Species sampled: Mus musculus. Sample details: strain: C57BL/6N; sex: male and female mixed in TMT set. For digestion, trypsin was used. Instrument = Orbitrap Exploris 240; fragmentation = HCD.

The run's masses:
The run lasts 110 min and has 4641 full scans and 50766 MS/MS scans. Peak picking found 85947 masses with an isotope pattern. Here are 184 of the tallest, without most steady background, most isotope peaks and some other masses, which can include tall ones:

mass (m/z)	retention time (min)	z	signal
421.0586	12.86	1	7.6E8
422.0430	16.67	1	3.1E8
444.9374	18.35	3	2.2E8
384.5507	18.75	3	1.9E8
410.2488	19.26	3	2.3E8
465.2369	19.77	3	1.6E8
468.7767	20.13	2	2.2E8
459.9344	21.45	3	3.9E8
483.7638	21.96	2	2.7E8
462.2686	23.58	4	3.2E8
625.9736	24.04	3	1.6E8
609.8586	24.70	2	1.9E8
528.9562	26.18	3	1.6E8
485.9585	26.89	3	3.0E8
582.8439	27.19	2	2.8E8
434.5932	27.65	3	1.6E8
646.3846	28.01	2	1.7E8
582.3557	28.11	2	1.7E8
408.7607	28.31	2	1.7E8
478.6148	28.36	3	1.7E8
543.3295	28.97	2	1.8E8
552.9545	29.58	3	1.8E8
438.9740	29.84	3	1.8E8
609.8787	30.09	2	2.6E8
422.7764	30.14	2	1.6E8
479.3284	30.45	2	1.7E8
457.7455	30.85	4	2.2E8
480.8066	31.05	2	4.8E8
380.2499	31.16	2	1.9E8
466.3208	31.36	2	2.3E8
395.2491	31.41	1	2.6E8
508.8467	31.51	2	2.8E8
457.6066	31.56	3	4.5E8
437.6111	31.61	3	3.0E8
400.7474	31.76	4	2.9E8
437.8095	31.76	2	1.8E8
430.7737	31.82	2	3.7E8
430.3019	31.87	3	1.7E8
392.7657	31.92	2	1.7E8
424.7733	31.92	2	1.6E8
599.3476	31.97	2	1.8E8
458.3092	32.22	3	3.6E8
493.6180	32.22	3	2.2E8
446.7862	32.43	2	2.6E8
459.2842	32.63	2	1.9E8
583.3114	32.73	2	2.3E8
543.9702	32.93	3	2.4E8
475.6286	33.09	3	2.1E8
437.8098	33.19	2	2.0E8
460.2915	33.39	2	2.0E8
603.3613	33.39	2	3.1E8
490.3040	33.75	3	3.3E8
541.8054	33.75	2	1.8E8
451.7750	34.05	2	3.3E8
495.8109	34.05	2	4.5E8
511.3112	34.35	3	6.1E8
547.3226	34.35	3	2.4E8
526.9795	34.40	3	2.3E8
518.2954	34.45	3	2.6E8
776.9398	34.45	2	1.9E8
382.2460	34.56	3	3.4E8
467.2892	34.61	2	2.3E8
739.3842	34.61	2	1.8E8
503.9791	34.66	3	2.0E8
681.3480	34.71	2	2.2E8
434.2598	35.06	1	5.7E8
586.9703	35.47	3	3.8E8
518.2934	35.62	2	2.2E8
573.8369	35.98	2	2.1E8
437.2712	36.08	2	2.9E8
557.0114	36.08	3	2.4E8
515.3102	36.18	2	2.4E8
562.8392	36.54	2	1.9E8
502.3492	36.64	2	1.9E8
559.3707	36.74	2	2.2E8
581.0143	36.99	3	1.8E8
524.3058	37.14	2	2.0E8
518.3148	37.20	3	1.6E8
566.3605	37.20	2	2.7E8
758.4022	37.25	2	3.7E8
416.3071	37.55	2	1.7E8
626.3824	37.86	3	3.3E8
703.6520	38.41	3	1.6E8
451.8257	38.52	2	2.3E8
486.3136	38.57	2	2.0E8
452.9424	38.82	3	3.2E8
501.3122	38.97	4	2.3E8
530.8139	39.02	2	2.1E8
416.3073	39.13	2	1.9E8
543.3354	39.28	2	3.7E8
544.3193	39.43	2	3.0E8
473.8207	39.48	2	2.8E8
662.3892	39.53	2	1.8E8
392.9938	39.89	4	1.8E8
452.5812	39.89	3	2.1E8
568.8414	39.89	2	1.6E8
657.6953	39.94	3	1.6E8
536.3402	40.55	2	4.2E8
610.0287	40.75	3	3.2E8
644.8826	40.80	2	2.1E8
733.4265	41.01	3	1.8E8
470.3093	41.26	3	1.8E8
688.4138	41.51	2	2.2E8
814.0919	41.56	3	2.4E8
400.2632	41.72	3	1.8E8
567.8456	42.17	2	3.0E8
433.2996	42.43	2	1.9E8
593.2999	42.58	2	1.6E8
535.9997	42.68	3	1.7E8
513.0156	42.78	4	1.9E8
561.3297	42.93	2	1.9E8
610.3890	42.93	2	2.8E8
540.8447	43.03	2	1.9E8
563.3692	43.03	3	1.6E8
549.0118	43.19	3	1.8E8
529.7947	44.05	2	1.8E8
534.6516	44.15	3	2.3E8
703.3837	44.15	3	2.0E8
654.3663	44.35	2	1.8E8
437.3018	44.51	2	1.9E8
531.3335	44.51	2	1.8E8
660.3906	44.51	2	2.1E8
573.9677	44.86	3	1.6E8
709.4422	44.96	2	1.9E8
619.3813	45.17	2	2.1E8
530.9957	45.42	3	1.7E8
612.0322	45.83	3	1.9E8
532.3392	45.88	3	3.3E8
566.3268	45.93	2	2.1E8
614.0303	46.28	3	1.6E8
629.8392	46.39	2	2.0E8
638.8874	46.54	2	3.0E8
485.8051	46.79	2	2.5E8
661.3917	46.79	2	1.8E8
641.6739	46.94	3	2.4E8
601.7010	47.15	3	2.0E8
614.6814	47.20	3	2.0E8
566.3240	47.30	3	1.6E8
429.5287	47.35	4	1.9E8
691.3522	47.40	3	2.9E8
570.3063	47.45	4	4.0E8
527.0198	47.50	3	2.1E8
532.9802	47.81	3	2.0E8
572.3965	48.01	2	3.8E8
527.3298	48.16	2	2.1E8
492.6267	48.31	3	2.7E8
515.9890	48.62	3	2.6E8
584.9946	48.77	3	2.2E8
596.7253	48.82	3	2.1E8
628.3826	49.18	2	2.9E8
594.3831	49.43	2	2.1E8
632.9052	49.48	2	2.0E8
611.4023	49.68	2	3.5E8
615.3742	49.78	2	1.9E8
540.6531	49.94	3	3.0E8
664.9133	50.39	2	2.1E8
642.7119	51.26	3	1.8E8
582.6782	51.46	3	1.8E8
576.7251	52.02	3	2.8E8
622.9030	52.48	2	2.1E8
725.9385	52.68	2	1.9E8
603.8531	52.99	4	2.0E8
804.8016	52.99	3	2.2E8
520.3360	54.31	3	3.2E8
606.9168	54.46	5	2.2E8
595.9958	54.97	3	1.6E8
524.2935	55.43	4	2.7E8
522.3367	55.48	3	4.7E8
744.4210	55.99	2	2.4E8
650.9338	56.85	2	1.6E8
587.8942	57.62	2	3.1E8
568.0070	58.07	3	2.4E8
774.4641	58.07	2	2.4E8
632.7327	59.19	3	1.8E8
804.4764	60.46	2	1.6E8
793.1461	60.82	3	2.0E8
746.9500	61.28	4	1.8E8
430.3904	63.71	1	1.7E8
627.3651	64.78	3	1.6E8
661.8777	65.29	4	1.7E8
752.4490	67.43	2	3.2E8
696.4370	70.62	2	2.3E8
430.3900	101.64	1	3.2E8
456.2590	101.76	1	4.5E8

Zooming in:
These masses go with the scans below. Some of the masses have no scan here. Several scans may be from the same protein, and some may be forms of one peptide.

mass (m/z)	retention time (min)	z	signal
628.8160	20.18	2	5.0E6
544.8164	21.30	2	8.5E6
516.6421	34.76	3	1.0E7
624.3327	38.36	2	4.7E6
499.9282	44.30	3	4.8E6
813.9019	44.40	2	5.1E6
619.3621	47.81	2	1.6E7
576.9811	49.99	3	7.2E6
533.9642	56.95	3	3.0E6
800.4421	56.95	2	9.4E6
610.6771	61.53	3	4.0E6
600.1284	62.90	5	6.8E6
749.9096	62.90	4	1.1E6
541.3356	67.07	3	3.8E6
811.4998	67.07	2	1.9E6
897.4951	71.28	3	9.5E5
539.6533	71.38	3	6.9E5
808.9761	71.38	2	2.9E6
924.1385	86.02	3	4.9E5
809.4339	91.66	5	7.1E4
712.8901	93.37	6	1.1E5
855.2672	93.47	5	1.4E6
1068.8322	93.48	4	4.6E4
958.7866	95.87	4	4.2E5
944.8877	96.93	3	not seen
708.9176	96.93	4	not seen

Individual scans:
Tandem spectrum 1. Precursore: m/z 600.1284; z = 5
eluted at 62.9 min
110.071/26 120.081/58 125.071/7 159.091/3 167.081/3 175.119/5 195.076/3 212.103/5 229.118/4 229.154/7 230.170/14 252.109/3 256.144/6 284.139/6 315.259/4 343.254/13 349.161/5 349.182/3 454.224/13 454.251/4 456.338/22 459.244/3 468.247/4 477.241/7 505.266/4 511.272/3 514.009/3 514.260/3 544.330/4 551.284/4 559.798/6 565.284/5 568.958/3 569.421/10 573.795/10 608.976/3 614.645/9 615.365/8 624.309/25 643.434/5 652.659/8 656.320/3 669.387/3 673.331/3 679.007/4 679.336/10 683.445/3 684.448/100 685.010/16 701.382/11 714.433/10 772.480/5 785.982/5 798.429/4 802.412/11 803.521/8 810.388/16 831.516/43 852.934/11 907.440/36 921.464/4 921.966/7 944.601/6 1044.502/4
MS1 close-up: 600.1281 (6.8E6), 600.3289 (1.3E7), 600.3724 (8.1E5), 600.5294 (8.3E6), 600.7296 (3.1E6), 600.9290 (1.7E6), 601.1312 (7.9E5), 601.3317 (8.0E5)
Rank 1: (tmt)-LIIDFIPNHTSDK(tmt)HPWFQSSR (prob. 99%)
Protein: Amino acid transporter heavy chain SLC3A1 (Slc3a1, Q91WV7)
Fragment annotation: 110.07 = immonium H; 120.08 = immonium F; 159.09 = immonium W; 175.12 = y1; 212.10 = internal-PN; 229.12 = internal-ID; 230.17 = whole tag; 252.11 = internal-NH; 256.14 = internal-PW-CO; 284.14 = internal-PW; 315.26 = a1; 343.25 = b1; 349.16 = internal-PNH; 349.18 = y3; 454.22 = y7^2; 456.34 = b2; 477.24 = y4; 568.96 = y12^3; 569.42 = b3; 614.65 = y13^3; 624.31 = y5; 652.66 = y14^3; 684.45 = b4; 685.01 = y15^3; 701.38 = y9^2; 798.43 = b12^2; 802.41 = y11^2; 803.52 = a5; 810.39 = y6; 831.52 = b5; 852.93 = y12^2; 907.44 = y7; 921.46 = y13^2; 921.97 = y13^2 isotope; 944.60 = b6; 1044.50 = y8
Further peaks fit a co-eluting peptide: (tmt)-LGGSAVISLEGK(tmt)PL [z=3] - 229.15 = y2; 544.33 = b4; 615.37 = b5; 643.43 = y4; 714.43 = b6; 772.48 = y5

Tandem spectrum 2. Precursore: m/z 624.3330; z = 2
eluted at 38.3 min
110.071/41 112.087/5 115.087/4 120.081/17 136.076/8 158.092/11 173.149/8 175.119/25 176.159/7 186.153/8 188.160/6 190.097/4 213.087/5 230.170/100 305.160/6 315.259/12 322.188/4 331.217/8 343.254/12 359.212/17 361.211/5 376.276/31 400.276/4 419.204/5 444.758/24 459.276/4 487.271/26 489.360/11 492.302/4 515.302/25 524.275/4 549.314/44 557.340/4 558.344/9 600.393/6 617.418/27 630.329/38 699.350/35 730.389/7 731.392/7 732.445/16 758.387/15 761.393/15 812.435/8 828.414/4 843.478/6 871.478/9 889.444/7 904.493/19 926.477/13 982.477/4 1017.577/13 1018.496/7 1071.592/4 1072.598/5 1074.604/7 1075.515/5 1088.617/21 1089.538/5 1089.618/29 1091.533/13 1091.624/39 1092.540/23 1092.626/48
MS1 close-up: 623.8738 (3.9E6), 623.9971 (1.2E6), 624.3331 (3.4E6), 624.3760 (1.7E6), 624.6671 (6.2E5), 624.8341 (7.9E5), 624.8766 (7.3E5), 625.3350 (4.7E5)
Rank 1: (tmt)-EQPDLNFR (prob. 99%)
Protein: Amino acid transporter heavy chain SLC3A1 (Slc3a1, Q91WV7)
Fragment annotation: 112.09 = immonium R-NH3; 120.08 = immonium F; 158.09 = y1-NH3; 175.12 = y1; 230.17 = whole tag; 305.16 = y2-NH3; 322.19 = y2; 331.22 = a1; 359.21 = b1; 419.20 = y3-NH3; 459.28 = a2; 487.27 = b2; 549.31 = y4; 699.35 = b4; 761.39 = y6; 812.44 = b5; 889.44 = y7; 926.48 = b6
Further peaks fit a co-eluting peptide: (tmt)-LGDDQLK(tmt) [z=2] - 376.28 = y1; 400.28 = b2; 489.36 = y2; 515.30 = b3; 617.42 = y3; 630.33 = b4; 732.45 = y4; 758.39 = b5; 904.49 = y6

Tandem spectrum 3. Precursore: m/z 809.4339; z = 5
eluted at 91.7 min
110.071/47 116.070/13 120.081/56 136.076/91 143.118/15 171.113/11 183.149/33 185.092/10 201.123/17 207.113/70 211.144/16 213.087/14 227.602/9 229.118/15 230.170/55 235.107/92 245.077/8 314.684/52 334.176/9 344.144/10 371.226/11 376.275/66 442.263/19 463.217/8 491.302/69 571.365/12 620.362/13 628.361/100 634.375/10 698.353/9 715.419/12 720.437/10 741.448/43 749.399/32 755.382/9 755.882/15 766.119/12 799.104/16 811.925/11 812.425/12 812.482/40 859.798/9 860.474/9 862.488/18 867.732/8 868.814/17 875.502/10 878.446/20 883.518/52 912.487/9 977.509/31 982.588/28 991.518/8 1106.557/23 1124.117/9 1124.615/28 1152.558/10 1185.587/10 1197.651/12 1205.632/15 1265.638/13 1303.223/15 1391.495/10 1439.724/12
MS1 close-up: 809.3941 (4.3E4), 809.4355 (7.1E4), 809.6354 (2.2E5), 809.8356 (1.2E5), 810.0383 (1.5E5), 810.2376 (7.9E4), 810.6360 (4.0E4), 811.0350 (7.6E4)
Rank 1: YAVEDFK(tmt)EIDPIFGTMK(tmt)DFENLVAAIHDK(tmt) (prob. 90%)
Protein: Amino acid transporter heavy chain SLC3A1 (Slc3a1, Q91WV7)
Fragment annotation: 110.07 = immonium H; 120.08 = immonium F; 136.08 = immonium Y; 143.12 = internal-AV-CO; 171.11 = internal-AV; 183.15 = internal-PI-CO; 185.09 = internal-DP-CO; 201.12 = internal-VE-CO; 207.11 = a2; 211.14 = internal-PI; 213.09 = internal-DP; 229.12 = internal-VE; 230.17 = whole tag; 235.11 = b2; 245.08 = internal-ED; 314.68 = y3^2; 334.18 = b3; 344.14 = internal-VED; 371.23 = y4^2; 376.28 = y1; 442.26 = y6^2; 463.22 = b4; 491.30 = y2; 620.36 = internal-DFK(tmt); 628.36 = y3; 634.38 = internal-FK(tmt)E; 715.42 = internal-K(tmt)EID; 741.45 = y4; 749.40 = internal-EDFK(tmt); 812.48 = y5; 868.81 = y19^3; 883.52 = y6; 982.59 = y7; 1124.12 = y16^2; 1197.65 = y17^2; 1439.72 = b10

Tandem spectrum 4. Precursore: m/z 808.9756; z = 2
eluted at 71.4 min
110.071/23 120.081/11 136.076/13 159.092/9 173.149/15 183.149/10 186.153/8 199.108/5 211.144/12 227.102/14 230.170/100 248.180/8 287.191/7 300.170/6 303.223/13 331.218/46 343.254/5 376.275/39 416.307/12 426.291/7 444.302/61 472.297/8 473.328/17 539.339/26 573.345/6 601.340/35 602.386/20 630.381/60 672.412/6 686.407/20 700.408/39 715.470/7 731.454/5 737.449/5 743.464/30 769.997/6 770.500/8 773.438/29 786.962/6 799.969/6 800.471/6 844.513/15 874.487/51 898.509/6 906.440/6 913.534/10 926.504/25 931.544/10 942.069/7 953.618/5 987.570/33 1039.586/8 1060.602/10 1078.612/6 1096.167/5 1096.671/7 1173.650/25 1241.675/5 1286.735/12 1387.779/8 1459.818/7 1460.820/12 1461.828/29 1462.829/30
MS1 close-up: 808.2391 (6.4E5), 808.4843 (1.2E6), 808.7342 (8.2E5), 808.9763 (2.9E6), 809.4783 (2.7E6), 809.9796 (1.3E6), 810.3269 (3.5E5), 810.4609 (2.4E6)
Rank 1: (tmt)-TLWITSFYK(tmt) (prob. 99%)
Protein: Amino acid transporter heavy chain SLC3A1 (Slc3a1, Q91WV7)
Fragment annotation: 120.08 = immonium F; 136.08 = immonium Y; 159.09 = immonium W; 230.17 = whole tag; 300.17 = internal-LW; 303.22 = a1; 331.22 = b1; 376.28 = y1; 416.31 = a2; 426.29 = b2-H2O; 444.30 = b2; 539.34 = y2; 602.39 = a3; 630.38 = b3; 686.41 = y3; 715.47 = a4; 743.46 = b4; 773.44 = y4; 799.97 = precursor-H2O^2; 800.47 = precursor-H2O^2 isotope; 844.51 = b5; 874.49 = y5; 913.53 = b6-H2O; 931.54 = b6; 987.57 = y6; 1060.60 = b7-H2O; 1078.61 = b7; 1173.65 = y7; 1241.68 = b8; 1286.74 = y8

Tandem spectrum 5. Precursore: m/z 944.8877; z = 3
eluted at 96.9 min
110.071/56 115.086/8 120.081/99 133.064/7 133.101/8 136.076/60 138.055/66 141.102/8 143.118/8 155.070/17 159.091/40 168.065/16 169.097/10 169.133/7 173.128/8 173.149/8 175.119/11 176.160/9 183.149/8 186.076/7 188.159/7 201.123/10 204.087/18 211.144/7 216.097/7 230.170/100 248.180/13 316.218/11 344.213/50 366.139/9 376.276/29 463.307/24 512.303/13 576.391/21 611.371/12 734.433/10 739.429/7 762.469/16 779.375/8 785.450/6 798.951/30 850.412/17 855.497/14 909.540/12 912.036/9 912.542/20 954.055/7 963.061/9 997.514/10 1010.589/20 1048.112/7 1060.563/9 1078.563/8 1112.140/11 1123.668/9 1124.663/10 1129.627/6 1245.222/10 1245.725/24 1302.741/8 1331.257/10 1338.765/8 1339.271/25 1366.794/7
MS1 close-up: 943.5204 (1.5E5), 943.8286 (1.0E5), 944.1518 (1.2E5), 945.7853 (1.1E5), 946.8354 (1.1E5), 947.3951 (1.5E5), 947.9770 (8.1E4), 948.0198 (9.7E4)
Rank 1: (tmt)-NPAVQEEIK(tmt)EIITFWLSK(tmt) (prob. 99%)
Protein: Amino acid transporter heavy chain SLC3A1 (Slc3a1, Q91WV7)
Fragment annotation: 120.08 = immonium F; 159.09 = immonium W; 230.17 = whole tag; 316.22 = a1; 344.21 = b1; 376.28 = y1; 463.31 = y2; 512.30 = b3; 576.39 = y3; 611.37 = b4; 734.43 = b9^2; 739.43 = b5; 762.47 = y4; 798.95 = b10^2; 855.50 = b11^2; 909.54 = y5; 912.04 = b12^2; 912.54 = b12^2 isotope; 954.06 = b13-NH3^2; 997.51 = b7; 1010.59 = y6; 1123.67 = y7; 1124.66 = y7 isotope; 1245.22 = y17^2; 1245.73 = y17^2 isotope

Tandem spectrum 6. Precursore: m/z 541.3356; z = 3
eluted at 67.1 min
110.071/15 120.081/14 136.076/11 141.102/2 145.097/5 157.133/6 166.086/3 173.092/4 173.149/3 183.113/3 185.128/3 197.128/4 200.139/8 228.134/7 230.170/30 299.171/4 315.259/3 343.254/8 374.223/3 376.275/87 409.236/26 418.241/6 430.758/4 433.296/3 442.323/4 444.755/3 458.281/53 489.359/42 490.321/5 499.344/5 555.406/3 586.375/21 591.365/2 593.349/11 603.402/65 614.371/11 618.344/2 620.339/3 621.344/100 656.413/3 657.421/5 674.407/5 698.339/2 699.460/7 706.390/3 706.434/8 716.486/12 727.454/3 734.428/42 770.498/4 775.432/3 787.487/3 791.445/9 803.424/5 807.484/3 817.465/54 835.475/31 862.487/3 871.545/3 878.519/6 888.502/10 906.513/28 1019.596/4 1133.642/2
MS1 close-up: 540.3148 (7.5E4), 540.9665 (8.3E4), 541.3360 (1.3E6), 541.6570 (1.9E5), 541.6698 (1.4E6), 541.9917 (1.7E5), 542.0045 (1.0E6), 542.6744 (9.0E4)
Rank 1: (tmt)-LDYITALNIK(tmt) (prob. 99%)
Protein: Amino acid transporter heavy chain SLC3A1 (Slc3a1, Q91WV7)
Fragment annotation: 136.08 = immonium Y; 145.10 = internal-TA-CO; 157.13 = internal-AL-CO; 173.09 = internal-TA; 185.13 = internal-AL; 200.14 = internal-LN-CO; 228.13 = internal-LN; 230.17 = whole tag; 299.17 = internal-ALN; 315.26 = a1; 343.25 = b1; 376.28 = y1; 458.28 = b2; 489.36 = y2; 586.38 = y3-NH3; 593.35 = a3; 603.40 = y3; 621.34 = b3; 699.46 = y4-NH3; 706.43 = a4; 716.49 = y4; 734.43 = b4; 770.50 = y5-NH3; 807.48 = a5; 817.47 = b5-H2O; 835.48 = b5; 871.55 = y6-NH3; 878.52 = a6; 888.50 = b6-H2O; 906.51 = b6; 1019.60 = b7; 1133.64 = b8

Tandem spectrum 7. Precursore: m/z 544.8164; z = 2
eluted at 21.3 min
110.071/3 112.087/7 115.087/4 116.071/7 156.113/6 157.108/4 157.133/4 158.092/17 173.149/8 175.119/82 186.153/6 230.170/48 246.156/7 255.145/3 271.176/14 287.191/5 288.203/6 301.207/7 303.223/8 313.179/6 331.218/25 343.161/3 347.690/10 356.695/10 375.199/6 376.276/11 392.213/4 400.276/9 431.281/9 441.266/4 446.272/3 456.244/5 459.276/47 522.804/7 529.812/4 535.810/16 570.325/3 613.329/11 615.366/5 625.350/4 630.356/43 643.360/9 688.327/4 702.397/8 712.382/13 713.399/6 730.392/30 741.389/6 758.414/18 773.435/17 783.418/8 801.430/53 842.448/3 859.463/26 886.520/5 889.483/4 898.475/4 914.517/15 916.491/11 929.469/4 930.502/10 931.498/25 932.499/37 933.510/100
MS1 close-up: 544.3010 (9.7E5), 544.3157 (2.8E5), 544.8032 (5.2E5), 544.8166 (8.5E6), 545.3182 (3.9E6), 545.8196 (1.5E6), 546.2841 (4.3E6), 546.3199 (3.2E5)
Rank 1: (tmt)-TQPSSALR (prob. 99%)
Protein: Amino acid transporter heavy chain SLC3A1 (Slc3a1, Q91WV7)
Fragment annotation: 112.09 = immonium R-NH3; 157.11 = y1-H2O; 158.09 = y1-NH3; 175.12 = y1; 230.17 = whole tag; 271.18 = y2-NH3; 288.20 = y2; 303.22 = a1; 331.22 = b1; 343.16 = internal-PSSA; 431.28 = a2; 441.27 = b2-H2O; 446.27 = y4; 456.24 = internal-PSSAL; 459.28 = b2; 535.81 = precursor-H2O^2; 613.33 = y6-NH3; 615.37 = a4; 625.35 = b4-H2O; 630.36 = y6; 643.36 = b4; 702.40 = a5; 712.38 = b5-H2O; 730.39 = b5; 741.39 = y7-NH3; 758.41 = y7; 773.44 = a6; 783.42 = b6-H2O; 801.43 = b6; 886.52 = a7; 914.52 = b7
Further peaks fit a co-eluting peptide: (tmt)-AVPTDEAR [z=2] - 246.16 = y2; 375.20 = y3; 400.28 = b2; 688.33 = y6; 713.40 = b5; 842.45 = b6

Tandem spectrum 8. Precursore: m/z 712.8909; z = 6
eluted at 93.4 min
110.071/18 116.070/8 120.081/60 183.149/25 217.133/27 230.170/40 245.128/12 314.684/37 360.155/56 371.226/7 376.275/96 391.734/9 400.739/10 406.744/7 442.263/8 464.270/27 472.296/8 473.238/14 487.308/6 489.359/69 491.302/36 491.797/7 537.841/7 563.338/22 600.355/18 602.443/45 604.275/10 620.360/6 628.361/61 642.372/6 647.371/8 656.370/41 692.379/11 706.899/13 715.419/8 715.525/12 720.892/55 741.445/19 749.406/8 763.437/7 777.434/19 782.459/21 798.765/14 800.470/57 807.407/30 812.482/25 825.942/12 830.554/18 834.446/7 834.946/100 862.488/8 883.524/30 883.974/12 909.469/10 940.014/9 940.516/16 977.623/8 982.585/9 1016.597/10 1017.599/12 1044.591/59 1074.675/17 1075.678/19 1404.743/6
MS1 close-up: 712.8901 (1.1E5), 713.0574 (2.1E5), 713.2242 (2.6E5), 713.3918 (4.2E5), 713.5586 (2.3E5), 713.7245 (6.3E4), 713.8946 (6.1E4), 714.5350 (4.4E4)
Relative to scan 3, the neutral mass is about 229.17 Da heavier. Recurring here: that scan's y3, y3^2, y4, y4^2, y5, y6, y6^2 and y7. Shifted by that mass: scan 3's b2 to 464.27, b3 to 563.34, b4 to 692.38.
Rank 1: (tmt)-YAVEDFK(tmt)EIDPIFGTMK(tmt)DFENLVAAIHDK(tmt) (prob. 99%)
Protein: Amino acid transporter heavy chain SLC3A1 (Slc3a1, Q91WV7)
Fragment annotation: 110.07 = immonium H; 120.08 = immonium F; 230.17 = whole tag; 314.68 = y3^2; 371.23 = y4^2; 376.28 = y1; 406.74 = y5^2; 442.26 = y6^2; 464.27 = b2; 473.24 = internal-DPIF; 487.31 = internal-K(tmt)E; 491.30 = y2; 491.80 = y7^2; 563.34 = b3; 620.36 = internal-DFK(tmt); 628.36 = y3; 647.37 = b7-H2O^2; 656.37 = b7^2; 692.38 = b4; 715.42 = internal-K(tmt)EID; 720.89 = b8^2; 741.45 = y4; 749.41 = internal-EDFK(tmt); 777.43 = b9^2; 798.77 = y17^3; 807.41 = b5; 812.48 = y5; 825.94 = b10-H2O^2; 834.95 = b10^2; 883.52 = y6; 940.01 = b12^2; 940.52 = b12^2 isotope; 982.59 = y7

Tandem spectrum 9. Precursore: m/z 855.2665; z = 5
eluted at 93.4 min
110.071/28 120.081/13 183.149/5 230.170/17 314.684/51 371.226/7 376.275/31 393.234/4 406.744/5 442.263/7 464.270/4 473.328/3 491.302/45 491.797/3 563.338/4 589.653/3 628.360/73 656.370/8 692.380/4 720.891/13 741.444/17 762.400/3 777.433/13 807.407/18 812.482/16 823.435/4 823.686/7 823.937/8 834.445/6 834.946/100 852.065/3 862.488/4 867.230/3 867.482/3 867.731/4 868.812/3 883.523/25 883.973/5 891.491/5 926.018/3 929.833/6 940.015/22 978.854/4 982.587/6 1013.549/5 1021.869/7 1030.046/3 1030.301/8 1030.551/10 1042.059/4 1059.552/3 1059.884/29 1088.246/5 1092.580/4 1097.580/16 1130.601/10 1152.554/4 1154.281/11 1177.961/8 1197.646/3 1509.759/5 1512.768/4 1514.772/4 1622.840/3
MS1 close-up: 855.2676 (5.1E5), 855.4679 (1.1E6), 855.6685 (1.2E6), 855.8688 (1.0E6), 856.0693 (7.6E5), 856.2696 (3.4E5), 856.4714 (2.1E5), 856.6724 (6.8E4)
Same neutral mass as scan 8, in a different charge state and at about the same time. Recurring here: that scan's y4, y4^2, y5, y5^2, y6, y6^2, y7 and y7^2.
Rank 1: (tmt)-YAVEDFK(tmt)EIDPIFGTMK(tmt)DFENLVAAIHDK(tmt) (prob. 99%)
Protein: Amino acid transporter heavy chain SLC3A1 (Slc3a1, Q91WV7)
Fragment annotation: 110.07 = immonium H; 120.08 = immonium F; 230.17 = whole tag; 314.68 = y3^2; 371.23 = y4^2; 376.28 = y1; 393.23 = b1; 406.74 = y5^2; 442.26 = y6^2; 464.27 = b2; 491.30 = y2; 491.80 = y7^2; 563.34 = b3; 628.36 = y3; 656.37 = b7^2; 692.38 = b4; 720.89 = b8^2; 741.44 = y4; 777.43 = b9^2; 807.41 = b5; 812.48 = y5; 834.95 = b10^2; 868.81 = y19^3; 883.52 = y6; 891.49 = b17^3; 929.83 = b18^3; 940.02 = b12^2; 978.85 = b19^3; 982.59 = y7; 1013.55 = b13^2; 1021.87 = b20^3; 1042.06 = b14^2; 1059.88 = b21^3; 1092.58 = b15^2; 1097.58 = b22^3; 1130.60 = b23^3; 1154.28 = b24^3; 1177.96 = b25^3; 1197.65 = y17^2

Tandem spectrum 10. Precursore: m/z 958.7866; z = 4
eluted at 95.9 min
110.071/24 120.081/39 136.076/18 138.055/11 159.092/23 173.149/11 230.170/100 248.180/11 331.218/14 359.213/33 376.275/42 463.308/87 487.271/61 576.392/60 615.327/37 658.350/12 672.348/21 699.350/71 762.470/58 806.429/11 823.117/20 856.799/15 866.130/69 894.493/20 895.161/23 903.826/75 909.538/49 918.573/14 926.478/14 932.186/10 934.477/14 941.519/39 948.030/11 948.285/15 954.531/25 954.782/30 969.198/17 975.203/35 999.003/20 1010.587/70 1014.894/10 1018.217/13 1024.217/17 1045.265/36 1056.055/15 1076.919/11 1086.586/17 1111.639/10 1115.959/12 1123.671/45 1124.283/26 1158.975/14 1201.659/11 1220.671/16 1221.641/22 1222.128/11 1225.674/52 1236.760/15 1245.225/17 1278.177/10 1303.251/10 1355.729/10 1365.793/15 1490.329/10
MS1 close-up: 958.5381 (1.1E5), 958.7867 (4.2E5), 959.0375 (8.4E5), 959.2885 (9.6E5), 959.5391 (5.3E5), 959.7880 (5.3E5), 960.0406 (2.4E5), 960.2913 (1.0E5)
Compared with scan 5, this peptide measures about 999.48 Da heavier. Recurring here: that scan's y1, y2, y3, y4, y5, y6, y7 and y17^2.
Rank 1: (tmt)-EQPDLNFRNPAVQEEIK(tmt)EIITFWLSK(tmt) (prob. 99%)
Protein: Amino acid transporter heavy chain SLC3A1 (Slc3a1, Q91WV7)
Fragment annotation: 120.08 = immonium F; 159.09 = immonium W; 230.17 = whole tag; 331.22 = a1; 359.21 = b1; 376.28 = y1; 463.31 = y2; 487.27 = b2; 576.39 = y3; 615.33 = b8^2; 672.35 = b9^2; 699.35 = b4; 762.47 = y4; 823.12 = b17^3; 866.13 = b18^3; 903.83 = b19^3; 909.54 = y5; 918.57 = y11^2; 926.48 = b6; 934.48 = b14^2; 941.52 = b20^3; 954.53 = precursor-NH3^4; 954.78 = precursor-NH3^4 isotope; 975.20 = b21^3; 999.00 = b15^2; 1010.59 = y6; 1024.22 = b22^3; 1045.27 = y22^3; 1111.64 = y14^2; 1115.96 = y24^3; 1123.67 = y7; 1236.76 = y8; 1245.23 = y17^2; 1365.79 = y9

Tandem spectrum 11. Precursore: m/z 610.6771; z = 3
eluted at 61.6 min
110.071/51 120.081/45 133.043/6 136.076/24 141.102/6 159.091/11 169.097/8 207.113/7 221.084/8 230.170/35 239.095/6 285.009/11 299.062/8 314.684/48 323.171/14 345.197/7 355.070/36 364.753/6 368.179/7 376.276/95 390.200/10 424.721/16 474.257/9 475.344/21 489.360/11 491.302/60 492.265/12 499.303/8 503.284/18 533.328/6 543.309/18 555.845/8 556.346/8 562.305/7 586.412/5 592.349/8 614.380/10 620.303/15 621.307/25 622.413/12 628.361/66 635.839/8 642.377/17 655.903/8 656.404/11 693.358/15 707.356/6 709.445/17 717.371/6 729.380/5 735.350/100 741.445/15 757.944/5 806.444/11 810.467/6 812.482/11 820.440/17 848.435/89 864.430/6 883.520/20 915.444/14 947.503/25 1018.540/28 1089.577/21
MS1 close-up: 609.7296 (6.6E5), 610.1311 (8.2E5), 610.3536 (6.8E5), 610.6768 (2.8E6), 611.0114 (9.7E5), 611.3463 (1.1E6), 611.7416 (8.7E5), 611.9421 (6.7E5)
Against scan 3, this peptide measures about 2213.12 Da lighter. Shared peaks include scan 3's y1, y2, y3, y3^2, y4, y5 and y6.
Rank 1: (tmt)-DFENLVAAIHDK(tmt) (prob. 99%)
Protein: Amino acid transporter heavy chain SLC3A1 (Slc3a1, Q91WV7)
Fragment annotation: 110.07 = immonium H; 120.08 = immonium F; 230.17 = whole tag; 314.68 = y3^2; 345.20 = b1; 376.28 = y1; 474.26 = b2-H2O; 491.30 = y2; 492.27 = b2; 621.31 = b3; 628.36 = y3; 707.36 = a4; 735.35 = b4; 741.45 = y4; 812.48 = y5; 820.44 = a5; 848.44 = b5; 883.52 = y6; 947.50 = b6; 1018.54 = b7; 1089.58 = b8

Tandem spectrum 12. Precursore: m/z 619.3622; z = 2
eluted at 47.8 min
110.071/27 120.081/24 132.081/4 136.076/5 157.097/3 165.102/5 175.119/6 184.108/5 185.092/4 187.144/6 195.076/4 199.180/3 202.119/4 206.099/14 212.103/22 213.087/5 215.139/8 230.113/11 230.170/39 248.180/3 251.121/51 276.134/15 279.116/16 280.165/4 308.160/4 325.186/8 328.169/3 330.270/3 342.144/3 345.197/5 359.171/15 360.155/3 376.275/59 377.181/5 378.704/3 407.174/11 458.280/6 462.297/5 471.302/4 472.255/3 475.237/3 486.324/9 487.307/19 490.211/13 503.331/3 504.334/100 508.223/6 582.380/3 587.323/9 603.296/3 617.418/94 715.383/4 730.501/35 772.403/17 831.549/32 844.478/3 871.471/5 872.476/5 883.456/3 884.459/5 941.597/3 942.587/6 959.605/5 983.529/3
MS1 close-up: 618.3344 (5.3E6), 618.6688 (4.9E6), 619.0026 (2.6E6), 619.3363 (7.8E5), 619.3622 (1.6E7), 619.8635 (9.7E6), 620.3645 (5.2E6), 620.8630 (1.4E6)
Rank 1: MFQTLIQK(tmt) (prob. 99%)
Protein: ATP synthase F(0) complex subunit j, mitochondrial (Atp5mj, P56379)
Fragment annotation: 120.08 = immonium F; 187.14 = internal-TL-CO; 202.12 = internal-QT-CO; 212.10 = internal-QT-H2O; 215.14 = internal-TL; 230.11 = internal-QT; 230.17 = whole tag; 251.12 = a2; 276.13 = internal-FQ; 279.12 = b2; 359.17 = internal-FQT-H2O; 376.28 = y1; 377.18 = internal-FQT; 407.17 = b3; 471.30 = y6-H2O^2; 486.32 = y2-H2O; 487.31 = y2-NH3; 490.21 = b4-H2O; 504.33 = y2; 508.22 = b4; 603.30 = b5-H2O; 617.42 = y3; 730.50 = y4; 831.55 = y5; 941.60 = y6-H2O; 942.59 = y6-NH3; 959.61 = y6

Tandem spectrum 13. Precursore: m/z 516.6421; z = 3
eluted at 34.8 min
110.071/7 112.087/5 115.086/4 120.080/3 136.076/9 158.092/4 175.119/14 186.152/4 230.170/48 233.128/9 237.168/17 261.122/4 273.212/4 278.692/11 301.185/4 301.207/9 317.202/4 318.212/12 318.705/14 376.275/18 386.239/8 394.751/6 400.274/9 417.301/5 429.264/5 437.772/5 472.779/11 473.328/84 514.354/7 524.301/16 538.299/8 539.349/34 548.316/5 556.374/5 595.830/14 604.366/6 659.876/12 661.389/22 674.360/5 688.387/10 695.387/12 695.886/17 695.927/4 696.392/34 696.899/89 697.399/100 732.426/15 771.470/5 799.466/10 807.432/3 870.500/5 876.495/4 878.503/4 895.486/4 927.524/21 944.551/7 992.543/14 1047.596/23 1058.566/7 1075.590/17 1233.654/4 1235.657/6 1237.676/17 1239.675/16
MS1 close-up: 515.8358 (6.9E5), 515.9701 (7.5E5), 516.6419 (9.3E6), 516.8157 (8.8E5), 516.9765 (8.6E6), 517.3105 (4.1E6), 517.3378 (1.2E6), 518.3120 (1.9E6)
Rank 1: (tmt)-AVRPYAGMPK(tmt) (prob. 99%)
Protein: Amino acid transporter heavy chain SLC3A1 (Slc3a1, Q91WV7)
Fragment annotation: 112.09 = immonium R-NH3; 136.08 = immonium Y; 230.17 = whole tag; 233.13 = internal-PY-CO; 237.17 = y2^2; 261.12 = internal-PY; 273.21 = a1; 278.69 = b3^2; 301.21 = b1; 318.21 = b4-H2O^2; 318.71 = b4-NH3^2; 376.28 = y1; 400.27 = b2; 472.78 = b7^2; 473.33 = y2; 538.30 = b8^2; 539.35 = b3-NH3; 556.37 = b3; 604.37 = y3; 661.39 = y4; 732.43 = y5; 799.47 = b5-NH3; 870.50 = b6-NH3; 895.49 = y6; 927.52 = b7-NH3; 944.55 = b7; 992.54 = y7; 1047.60 = a8; 1058.57 = b8-NH3; 1075.59 = b8

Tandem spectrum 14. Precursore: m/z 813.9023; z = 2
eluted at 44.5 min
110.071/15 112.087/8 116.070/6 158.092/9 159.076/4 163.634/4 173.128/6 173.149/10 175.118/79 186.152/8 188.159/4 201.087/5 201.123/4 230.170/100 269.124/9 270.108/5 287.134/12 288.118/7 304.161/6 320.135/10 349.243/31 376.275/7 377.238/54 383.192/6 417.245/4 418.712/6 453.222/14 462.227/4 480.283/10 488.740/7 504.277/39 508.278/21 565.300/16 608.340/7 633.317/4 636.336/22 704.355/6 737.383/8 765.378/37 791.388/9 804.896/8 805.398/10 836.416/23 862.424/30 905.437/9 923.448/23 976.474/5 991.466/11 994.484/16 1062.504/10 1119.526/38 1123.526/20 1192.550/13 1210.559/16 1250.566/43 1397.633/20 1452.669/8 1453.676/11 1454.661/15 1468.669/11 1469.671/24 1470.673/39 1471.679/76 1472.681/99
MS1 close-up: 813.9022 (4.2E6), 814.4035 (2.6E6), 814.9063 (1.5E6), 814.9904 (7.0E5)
Rank 1: (tmt)-FMGAEASAESIER (prob. 99%)
Protein: Amino acid transporter heavy chain SLC3A1 (Slc3a1, Q91WV7)
Fragment annotation: 112.09 = immonium R-NH3; 158.09 = y1-NH3; 159.08 = internal-AS; 173.13 = internal-SI-CO; 175.12 = y1; 201.09 = internal-AE; 201.12 = internal-SI; 230.17 = whole tag; 270.11 = internal-EAS-H2O; 287.13 = y2-NH3; 288.12 = internal-EAS; 304.16 = y2; 349.24 = a1; 377.24 = b1; 417.25 = y3; 480.28 = a2; 504.28 = y4; 508.28 = b2; 565.30 = b3; 608.34 = a4; 633.32 = y5; 636.34 = b4; 704.36 = y6; 737.38 = a5; 765.38 = b5; 791.39 = y7; 804.90 = precursor-H2O^2; 805.40 = precursor-H2O^2 isotope; 836.42 = b6; 862.42 = y8; 905.44 = b7-H2O; 923.45 = b7; 976.47 = b8-H2O; 991.47 = y9; 994.48 = b8; 1062.50 = y10; 1119.53 = y11; 1123.53 = b9; 1192.55 = b10-H2O; 1210.56 = b10; 1250.57 = y12

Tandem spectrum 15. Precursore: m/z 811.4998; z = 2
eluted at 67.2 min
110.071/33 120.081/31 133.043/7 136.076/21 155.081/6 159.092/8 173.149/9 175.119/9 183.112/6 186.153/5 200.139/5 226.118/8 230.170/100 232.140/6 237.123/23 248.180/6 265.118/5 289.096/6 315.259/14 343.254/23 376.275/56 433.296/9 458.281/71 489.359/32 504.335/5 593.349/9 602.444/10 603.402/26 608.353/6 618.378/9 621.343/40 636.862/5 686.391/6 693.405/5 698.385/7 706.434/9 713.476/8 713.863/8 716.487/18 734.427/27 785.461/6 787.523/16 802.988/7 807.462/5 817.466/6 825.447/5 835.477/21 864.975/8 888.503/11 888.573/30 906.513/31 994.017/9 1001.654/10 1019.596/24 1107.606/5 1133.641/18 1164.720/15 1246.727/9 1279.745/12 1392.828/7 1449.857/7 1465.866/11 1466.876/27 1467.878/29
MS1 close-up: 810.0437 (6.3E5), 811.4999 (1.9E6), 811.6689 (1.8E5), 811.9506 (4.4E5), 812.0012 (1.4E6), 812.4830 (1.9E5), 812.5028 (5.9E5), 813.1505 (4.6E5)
Same neutral mass as scan 6, at another charge and at about the same time. The peaks in common include scan 6's b5, b6, b7, b8, y1, y2, y3 and y4.
Rank 1: (tmt)-LDYITALNIK(tmt) (prob. 99%)
Protein: Amino acid transporter heavy chain SLC3A1 (Slc3a1, Q91WV7)
Fragment annotation: 136.08 = immonium Y; 230.17 = whole tag; 315.26 = a1; 343.25 = b1; 376.28 = y1; 458.28 = b2; 489.36 = y2; 593.35 = a3; 603.40 = y3; 621.34 = b3; 706.43 = a4; 716.49 = y4; 734.43 = b4; 787.52 = y5; 802.99 = precursor-NH3^2; 817.47 = b5-H2O; 835.48 = b5; 888.50 = b6-H2O; 888.57 = y6; 906.51 = b6; 1001.65 = y7; 1019.60 = b7; 1133.64 = b8; 1164.72 = y8; 1246.73 = b9; 1279.75 = y9

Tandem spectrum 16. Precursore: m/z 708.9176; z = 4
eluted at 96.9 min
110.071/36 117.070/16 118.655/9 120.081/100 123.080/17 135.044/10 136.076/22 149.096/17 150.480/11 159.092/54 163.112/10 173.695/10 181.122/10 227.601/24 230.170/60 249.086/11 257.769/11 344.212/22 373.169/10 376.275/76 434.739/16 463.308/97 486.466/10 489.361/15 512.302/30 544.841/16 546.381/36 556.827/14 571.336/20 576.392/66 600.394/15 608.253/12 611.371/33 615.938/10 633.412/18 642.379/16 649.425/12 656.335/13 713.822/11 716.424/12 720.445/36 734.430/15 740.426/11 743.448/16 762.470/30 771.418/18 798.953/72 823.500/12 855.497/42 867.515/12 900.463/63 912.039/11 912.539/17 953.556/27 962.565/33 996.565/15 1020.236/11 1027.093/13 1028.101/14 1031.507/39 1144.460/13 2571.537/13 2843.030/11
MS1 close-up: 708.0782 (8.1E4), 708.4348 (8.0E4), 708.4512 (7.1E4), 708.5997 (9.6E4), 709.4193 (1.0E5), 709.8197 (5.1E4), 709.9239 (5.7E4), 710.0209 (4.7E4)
The same neutral mass as scan 5, in a different charge state and at about the same time. Recurring here: scan 5's b9^2, b10^2, b11^2, b12^2, y1, y2, y3 and y4.
Rank 1: (tmt)-NPAVQEEIK(tmt)EIITFWLSK(tmt) (prob. 99%)
Protein: Amino acid transporter heavy chain SLC3A1 (Slc3a1, Q91WV7)
Fragment annotation: 120.08 = immonium F; 159.09 = immonium W; 230.17 = whole tag; 344.21 = b1; 376.28 = y1; 463.31 = y2; 512.30 = b3; 576.39 = y3; 600.39 = internal-EIK(tmt); 611.37 = b4; 734.43 = b9^2; 762.47 = y4; 798.95 = b10^2; 855.50 = b11^2; 912.04 = b12^2; 912.54 = b12^2 isotope; 953.56 = b13-H2O^2; 962.57 = b13^2; 1027.09 = b14-H2O^2

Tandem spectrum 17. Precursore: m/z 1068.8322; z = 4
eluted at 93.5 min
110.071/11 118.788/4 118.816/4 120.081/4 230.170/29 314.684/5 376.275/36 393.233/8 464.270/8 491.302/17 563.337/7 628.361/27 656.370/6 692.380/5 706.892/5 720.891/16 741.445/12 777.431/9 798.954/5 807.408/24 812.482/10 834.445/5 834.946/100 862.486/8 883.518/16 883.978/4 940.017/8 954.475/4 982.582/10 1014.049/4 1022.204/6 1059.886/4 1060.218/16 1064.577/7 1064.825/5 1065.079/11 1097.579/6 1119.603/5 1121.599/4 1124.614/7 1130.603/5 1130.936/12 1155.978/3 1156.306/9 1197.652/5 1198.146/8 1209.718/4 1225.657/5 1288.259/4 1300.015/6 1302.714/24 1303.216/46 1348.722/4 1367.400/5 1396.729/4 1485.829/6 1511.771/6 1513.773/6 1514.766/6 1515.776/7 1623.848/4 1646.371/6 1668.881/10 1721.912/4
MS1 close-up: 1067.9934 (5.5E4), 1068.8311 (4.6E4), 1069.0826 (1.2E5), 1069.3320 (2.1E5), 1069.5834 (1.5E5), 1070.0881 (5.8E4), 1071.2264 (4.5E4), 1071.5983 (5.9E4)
Same neutral mass as scan 8, in a different charge state and at about the same time. The peaks in common include scan 8's y1, y2, y3, y3^2, y4, y5, y6 and y7.
Rank 1: (tmt)-YAVEDFK(tmt)EIDPIFGTMK(tmt)DFENLVAAIHDK(tmt) (prob. 99%)
Protein: Amino acid transporter heavy chain SLC3A1 (Slc3a1, Q91WV7)
Fragment annotation: 110.07 = immonium H; 120.08 = immonium F; 230.17 = whole tag; 314.68 = y3^2; 376.28 = y1; 393.23 = b1; 464.27 = b2; 491.30 = y2; 563.34 = b3; 628.36 = y3; 656.37 = b7^2; 692.38 = b4; 720.89 = b8^2; 741.45 = y4; 777.43 = b9^2; 807.41 = b5; 812.48 = y5; 834.95 = b10^2; 883.52 = y6; 940.02 = b12^2; 954.48 = b6; 982.58 = y7; 1059.89 = b21^3; 1060.22 = b21^3 isotope; 1064.58 = precursor-NH3^4; 1064.83 = precursor-NH3^4 isotope; 1065.08 = precursor-NH3^4 2nd isotope; 1097.58 = b22^3; 1130.60 = b23^3; 1130.94 = b23^3 isotope; 1155.98 = y24^3; 1156.31 = y24^3 isotope; 1197.65 = y17^2; 1198.15 = y17^2 isotope; 1209.72 = y9; 1302.71 = y19^2; 1303.22 = y19^2 isotope; 1485.83 = y11; 1668.88 = b10; 1721.91 = b24-H2O^2

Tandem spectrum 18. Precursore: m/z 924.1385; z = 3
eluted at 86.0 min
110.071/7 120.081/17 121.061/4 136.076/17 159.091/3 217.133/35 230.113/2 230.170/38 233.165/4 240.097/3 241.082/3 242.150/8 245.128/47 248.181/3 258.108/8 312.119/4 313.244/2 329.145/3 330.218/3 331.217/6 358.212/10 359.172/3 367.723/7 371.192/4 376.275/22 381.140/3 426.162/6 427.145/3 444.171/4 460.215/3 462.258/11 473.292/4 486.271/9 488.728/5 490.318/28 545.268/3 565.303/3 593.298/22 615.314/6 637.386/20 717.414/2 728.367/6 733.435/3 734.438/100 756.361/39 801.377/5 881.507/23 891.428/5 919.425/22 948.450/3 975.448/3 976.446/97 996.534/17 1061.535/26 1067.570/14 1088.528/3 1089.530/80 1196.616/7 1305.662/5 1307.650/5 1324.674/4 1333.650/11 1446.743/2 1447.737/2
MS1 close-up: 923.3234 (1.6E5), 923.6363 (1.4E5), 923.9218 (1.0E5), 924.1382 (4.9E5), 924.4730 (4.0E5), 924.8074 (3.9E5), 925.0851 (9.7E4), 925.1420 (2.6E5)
Rank 1: (tmt)-TMMYYGLPFIQEADFPFNK(tmt) (prob. 99%)
Protein: Amino acid transporter heavy chain SLC3A1 (Slc3a1, Q91WV7)
Fragment annotation: 120.08 = immonium F; 136.08 = immonium Y; 217.13 = internal-PF-CO; 230.11 = internal-QE-CO; 230.17 = whole tag; 240.10 = internal-QE-H2O; 242.15 = internal-IQ; 245.13 = internal-PF; 258.11 = internal-QE; 329.15 = internal-QEA; 331.22 = b1; 358.21 = internal-LPF; 359.17 = internal-PFN; 367.72 = y4^2; 371.19 = internal-IQE; 376.28 = y1; 444.17 = internal-QEAD; 462.26 = b2; 473.29 = y2-NH3; 486.27 = internal-PFIQ; 490.32 = y2; 565.30 = a3; 593.30 = b3; 615.31 = internal-PFIQE; 637.39 = y3; 717.41 = y4-NH3; 728.37 = a4; 734.44 = y4; 756.36 = b4; 881.51 = y5; 891.43 = a5; 919.43 = b5; 948.45 = a6; 976.45 = b6; 996.53 = y6; 1061.54 = a7; 1067.57 = y7; 1089.53 = b7; 1196.62 = y8; 1305.66 = a9; 1307.65 = y9-NH3; 1324.67 = y9; 1333.65 = b9; 1446.74 = b10; 1447.74 = b10 isotope

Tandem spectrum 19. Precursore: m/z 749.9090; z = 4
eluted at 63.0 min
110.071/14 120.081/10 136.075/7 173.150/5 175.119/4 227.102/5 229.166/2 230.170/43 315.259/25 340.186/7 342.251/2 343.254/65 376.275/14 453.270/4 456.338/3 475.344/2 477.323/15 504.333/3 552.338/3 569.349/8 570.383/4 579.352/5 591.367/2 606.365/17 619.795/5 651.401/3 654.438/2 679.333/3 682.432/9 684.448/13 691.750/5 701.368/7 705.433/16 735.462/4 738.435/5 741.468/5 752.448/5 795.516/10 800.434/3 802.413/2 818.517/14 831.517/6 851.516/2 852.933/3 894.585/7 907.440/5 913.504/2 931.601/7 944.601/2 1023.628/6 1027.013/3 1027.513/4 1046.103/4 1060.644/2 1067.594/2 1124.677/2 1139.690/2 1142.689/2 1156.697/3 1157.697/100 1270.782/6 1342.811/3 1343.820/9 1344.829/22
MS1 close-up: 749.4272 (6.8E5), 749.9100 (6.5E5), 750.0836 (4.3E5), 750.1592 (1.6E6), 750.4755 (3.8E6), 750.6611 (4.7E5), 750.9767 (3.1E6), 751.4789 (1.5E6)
Same neutral mass as scan 1, at another charge and at about the same time. Recurring here: scan 1's b2, b4, b5, b6, y1, y7, y11^2 and y12^2.
Rank 1: (tmt)-LIIDFIPNHTSDK(tmt)HPWFQSSR (prob. 90%)
Protein: Amino acid transporter heavy chain SLC3A1 (Slc3a1, Q91WV7)
Fragment annotation: 110.07 = immonium H; 120.08 = immonium F; 175.12 = y1; 230.17 = whole tag; 315.26 = a1; 343.25 = b1; 456.34 = b2; 684.45 = b4; 802.41 = y11^2; 831.52 = b5; 852.93 = y12^2; 907.44 = y7; 944.60 = b6; 1027.01 = y15^2; 1027.51 = y15^2 isotope
Further peaks fit a co-eluting peptide: (tmt)-LPEILVETK(tmt) [z=2] - 376.28 = y1; 477.32 = y2; 569.35 = b3; 606.37 = y3; 682.43 = b4; 705.43 = y4; 795.52 = b5; 818.52 = y5; 894.59 = b6; 931.60 = y6; 1023.63 = b7; 1060.64 = y7; 1124.68 = b8; 1157.70 = y8

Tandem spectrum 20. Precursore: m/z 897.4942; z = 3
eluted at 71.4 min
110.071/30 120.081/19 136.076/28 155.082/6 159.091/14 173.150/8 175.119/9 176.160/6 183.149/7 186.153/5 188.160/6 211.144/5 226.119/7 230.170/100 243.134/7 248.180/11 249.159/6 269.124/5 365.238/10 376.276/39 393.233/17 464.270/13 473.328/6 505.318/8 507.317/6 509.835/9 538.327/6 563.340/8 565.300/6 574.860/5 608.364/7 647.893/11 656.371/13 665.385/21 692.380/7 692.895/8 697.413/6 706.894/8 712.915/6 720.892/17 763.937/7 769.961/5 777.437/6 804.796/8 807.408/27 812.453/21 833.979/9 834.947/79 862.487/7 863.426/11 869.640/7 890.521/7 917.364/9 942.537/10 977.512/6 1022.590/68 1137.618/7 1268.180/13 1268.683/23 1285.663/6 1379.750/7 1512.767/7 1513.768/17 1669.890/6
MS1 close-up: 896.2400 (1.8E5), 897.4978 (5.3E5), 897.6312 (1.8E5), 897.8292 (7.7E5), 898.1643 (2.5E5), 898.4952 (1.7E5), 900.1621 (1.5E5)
Compared with scan 9, the neutral mass is about 1581.84 Da lighter. The peaks in common include that scan's b3, b4, b5, b7^2, b8^2, b9^2, b10^2 and y1.
Rank 1: (tmt)-YAVEDFK(tmt)EIDPIFGTMK(tmt) (prob. 99%)
Protein: Amino acid transporter heavy chain SLC3A1 (Slc3a1, Q91WV7)
Fragment annotation: 120.08 = immonium F; 136.08 = immonium Y; 183.15 = internal-PI-CO; 211.14 = internal-PI; 230.17 = whole tag; 243.13 = internal-EI; 365.24 = a1; 376.28 = y1; 393.23 = b1; 464.27 = b2; 507.32 = y2; 563.34 = b3; 608.36 = y3; 656.37 = b7^2; 665.39 = y4; 692.38 = b4; 720.89 = b8^2; 777.44 = b9^2; 807.41 = b5; 812.45 = y5; 834.95 = b10^2; 942.54 = y12^2; 1022.59 = y7; 1137.62 = y8; 1379.75 = y10

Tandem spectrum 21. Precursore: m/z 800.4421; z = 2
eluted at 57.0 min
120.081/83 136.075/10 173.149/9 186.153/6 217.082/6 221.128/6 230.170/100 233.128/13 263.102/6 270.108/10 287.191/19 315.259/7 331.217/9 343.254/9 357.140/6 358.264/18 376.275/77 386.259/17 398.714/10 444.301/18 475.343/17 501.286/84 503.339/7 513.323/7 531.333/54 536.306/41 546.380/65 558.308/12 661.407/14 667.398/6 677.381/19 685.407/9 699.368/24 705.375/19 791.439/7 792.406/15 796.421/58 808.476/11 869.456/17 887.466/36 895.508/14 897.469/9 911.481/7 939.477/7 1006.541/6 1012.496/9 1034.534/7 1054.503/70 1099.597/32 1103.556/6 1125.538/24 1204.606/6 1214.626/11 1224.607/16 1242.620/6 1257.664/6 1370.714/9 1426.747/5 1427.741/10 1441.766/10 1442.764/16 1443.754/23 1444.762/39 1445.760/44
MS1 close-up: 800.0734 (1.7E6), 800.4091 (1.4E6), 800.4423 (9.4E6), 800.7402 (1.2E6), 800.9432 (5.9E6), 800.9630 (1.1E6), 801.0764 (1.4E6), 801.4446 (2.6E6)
Rank 1: (tmt)-GVDGFSFDAVK(tmt) (prob. 99%)
Protein: Amino acid transporter heavy chain SLC3A1 (Slc3a1, Q91WV7)
Fragment annotation: 120.08 = immonium F; 230.17 = whole tag; 263.10 = internal-FD; 287.19 = b1; 358.26 = a2; 376.28 = y1; 386.26 = b2; 475.34 = y2; 501.29 = b3; 546.38 = y3; 558.31 = b4; 661.41 = y4; 677.38 = a5; 705.38 = b5; 791.44 = precursor-H2O^2; 792.41 = b6; 808.48 = y5; 895.51 = y6; 911.48 = a7; 939.48 = b7; 1054.50 = b8; 1099.60 = y8; 1125.54 = b9; 1214.63 = y9; 1224.61 = b10

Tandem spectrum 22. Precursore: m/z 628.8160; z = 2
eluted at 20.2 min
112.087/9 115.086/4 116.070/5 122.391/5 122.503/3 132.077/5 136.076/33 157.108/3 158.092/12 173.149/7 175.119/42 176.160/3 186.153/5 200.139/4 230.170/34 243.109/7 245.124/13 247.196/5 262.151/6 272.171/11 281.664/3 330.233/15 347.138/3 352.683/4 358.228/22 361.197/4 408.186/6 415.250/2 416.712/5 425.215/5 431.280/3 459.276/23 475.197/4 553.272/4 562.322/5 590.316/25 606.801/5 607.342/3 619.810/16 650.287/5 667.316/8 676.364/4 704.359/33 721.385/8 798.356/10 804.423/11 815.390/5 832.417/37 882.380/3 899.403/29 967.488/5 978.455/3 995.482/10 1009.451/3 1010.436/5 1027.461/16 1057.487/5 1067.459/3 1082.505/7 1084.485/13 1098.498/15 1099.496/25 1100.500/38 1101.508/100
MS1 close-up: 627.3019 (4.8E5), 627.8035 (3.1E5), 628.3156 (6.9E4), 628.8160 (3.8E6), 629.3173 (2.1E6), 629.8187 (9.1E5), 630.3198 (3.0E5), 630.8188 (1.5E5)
Rank 1: (tmt)-QTMNQYSR (prob. 99%)
Protein: Amino acid transporter heavy chain SLC3A1 (Slc3a1, Q91WV7)
Fragment annotation: 112.09 = immonium R-NH3; 136.08 = immonium Y; 157.11 = y1-H2O; 158.09 = y1-NH3; 175.12 = y1; 230.17 = whole tag; 243.11 = internal-NQ; 245.12 = y2-NH3; 262.15 = y2; 330.23 = a1; 347.14 = internal-TMN; 358.23 = b1; 408.19 = y3-NH3; 425.22 = y3; 431.28 = a2; 459.28 = b2; 475.20 = internal-TMNQ; 553.27 = y4; 562.32 = a3; 590.32 = b3; 619.81 = precursor-H2O^2; 650.29 = y5-NH3; 667.32 = y5; 676.36 = a4; 704.36 = b4; 798.36 = y6; 804.42 = a5; 815.39 = b5-NH3; 832.42 = b5; 882.38 = y7-NH3; 899.40 = y7; 967.49 = a6; 978.46 = b6-NH3; 995.48 = b6; 1082.51 = b7

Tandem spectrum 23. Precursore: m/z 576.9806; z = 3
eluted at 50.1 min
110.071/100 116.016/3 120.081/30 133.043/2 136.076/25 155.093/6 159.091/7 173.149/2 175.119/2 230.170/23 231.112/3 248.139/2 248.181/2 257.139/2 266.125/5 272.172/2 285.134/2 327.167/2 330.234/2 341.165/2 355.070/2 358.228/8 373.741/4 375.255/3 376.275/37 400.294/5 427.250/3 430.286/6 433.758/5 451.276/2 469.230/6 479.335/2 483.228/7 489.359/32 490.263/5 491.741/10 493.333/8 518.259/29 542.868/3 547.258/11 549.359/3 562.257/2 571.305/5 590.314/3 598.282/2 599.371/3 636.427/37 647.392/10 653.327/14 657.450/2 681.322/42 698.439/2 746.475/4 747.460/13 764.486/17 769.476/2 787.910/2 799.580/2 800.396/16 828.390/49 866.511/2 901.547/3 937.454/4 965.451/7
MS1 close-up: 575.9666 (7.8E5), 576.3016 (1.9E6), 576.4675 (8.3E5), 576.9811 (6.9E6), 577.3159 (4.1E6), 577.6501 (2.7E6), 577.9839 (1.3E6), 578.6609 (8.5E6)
Rank 1: (tmt)-QC(cam)YFHQFLK(tmt) (prob. 99%)
Protein: Amino acid transporter heavy chain SLC3A1 (Slc3a1, Q91WV7)
Fragment annotation: 110.07 = immonium H; 120.08 = immonium F; 133.04 = immonium C(cam); 136.08 = immonium Y; 230.17 = whole tag; 257.14 = internal-FH-CO; 266.13 = internal-HQ; 285.13 = internal-FH; 330.23 = a1; 358.23 = b1; 376.28 = y1; 451.28 = y5^2; 483.23 = b5^2; 489.36 = y2; 490.26 = a2; 518.26 = b2; 547.26 = b6^2; 571.31 = precursor-NH3^3; 636.43 = y3; 653.33 = a3; 681.32 = b3; 746.48 = y4-H2O; 747.46 = y4-NH3; 764.49 = y4; 800.40 = a4; 828.39 = b4; 901.55 = y5; 937.45 = a5; 965.45 = b5

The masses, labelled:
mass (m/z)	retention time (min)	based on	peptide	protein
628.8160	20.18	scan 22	(tmt)-QTMNQYSR	Slc3a1
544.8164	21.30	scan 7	(tmt)-TQPSSALR	Slc3a1
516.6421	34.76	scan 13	(tmt)-AVRPYAGMPK(tmt)	Slc3a1
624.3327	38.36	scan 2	(tmt)-EQPDLNFR	Slc3a1
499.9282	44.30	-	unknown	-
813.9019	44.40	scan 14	(tmt)-FMGAEASAESIER	Slc3a1
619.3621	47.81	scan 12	MFQTLIQK(tmt)	Atp5mj
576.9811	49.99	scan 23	(tmt)-QC(cam)YFHQFLK(tmt)	Slc3a1
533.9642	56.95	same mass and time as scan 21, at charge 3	(tmt)-GVDGFSFDAVK(tmt)	Slc3a1
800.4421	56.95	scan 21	(tmt)-GVDGFSFDAVK(tmt)	Slc3a1
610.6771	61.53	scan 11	(tmt)-DFENLVAAIHDK(tmt)	Slc3a1
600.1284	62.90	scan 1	(tmt)-LIIDFIPNHTSDK(tmt)HPWFQSSR	Slc3a1
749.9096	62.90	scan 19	(tmt)-LIIDFIPNHTSDK(tmt)HPWFQSSR	Slc3a1
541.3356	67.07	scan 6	(tmt)-LDYITALNIK(tmt)	Slc3a1
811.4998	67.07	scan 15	(tmt)-LDYITALNIK(tmt)	Slc3a1
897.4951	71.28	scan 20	(tmt)-YAVEDFK(tmt)EIDPIFGTMK(tmt)	Slc3a1
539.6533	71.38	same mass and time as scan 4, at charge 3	(tmt)-TLWITSFYK(tmt)	Slc3a1
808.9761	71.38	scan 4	(tmt)-TLWITSFYK(tmt)	Slc3a1
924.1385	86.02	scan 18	(tmt)-TMMYYGLPFIQEADFPFNK(tmt)	Slc3a1
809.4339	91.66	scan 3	YAVEDFK(tmt)EIDPIFGTMK(tmt)DFENLVAAIHDK(tmt)	Slc3a1
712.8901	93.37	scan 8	(tmt)-YAVEDFK(tmt)EIDPIFGTMK(tmt)DFENLVAAIHDK(tmt)	Slc3a1
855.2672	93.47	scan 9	(tmt)-YAVEDFK(tmt)EIDPIFGTMK(tmt)DFENLVAAIHDK(tmt)	Slc3a1
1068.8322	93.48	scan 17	(tmt)-YAVEDFK(tmt)EIDPIFGTMK(tmt)DFENLVAAIHDK(tmt)	Slc3a1
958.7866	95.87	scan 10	(tmt)-EQPDLNFRNPAVQEEIK(tmt)EIITFWLSK(tmt)	Slc3a1
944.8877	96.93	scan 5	(tmt)-NPAVQEEIK(tmt)EIITFWLSK(tmt)	Slc3a1
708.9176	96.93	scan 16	(tmt)-NPAVQEEIK(tmt)EIITFWLSK(tmt)	Slc3a1

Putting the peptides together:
- Scans 1, 2, 3, 4, 5, 6, 7, 8, 9, 10, 11, 13, 14, 15, 16, 17, 18, 19, 20, 21, 22 and 23: 16 peptides of Amino acid transporter heavy chain SLC3A1 (Slc3a1, Q91WV7). These scans cover residues 60-69, 148-166, 174-202, 206-226, 271-316, 365-372, 379-410 and 542-549 of its 685 residues.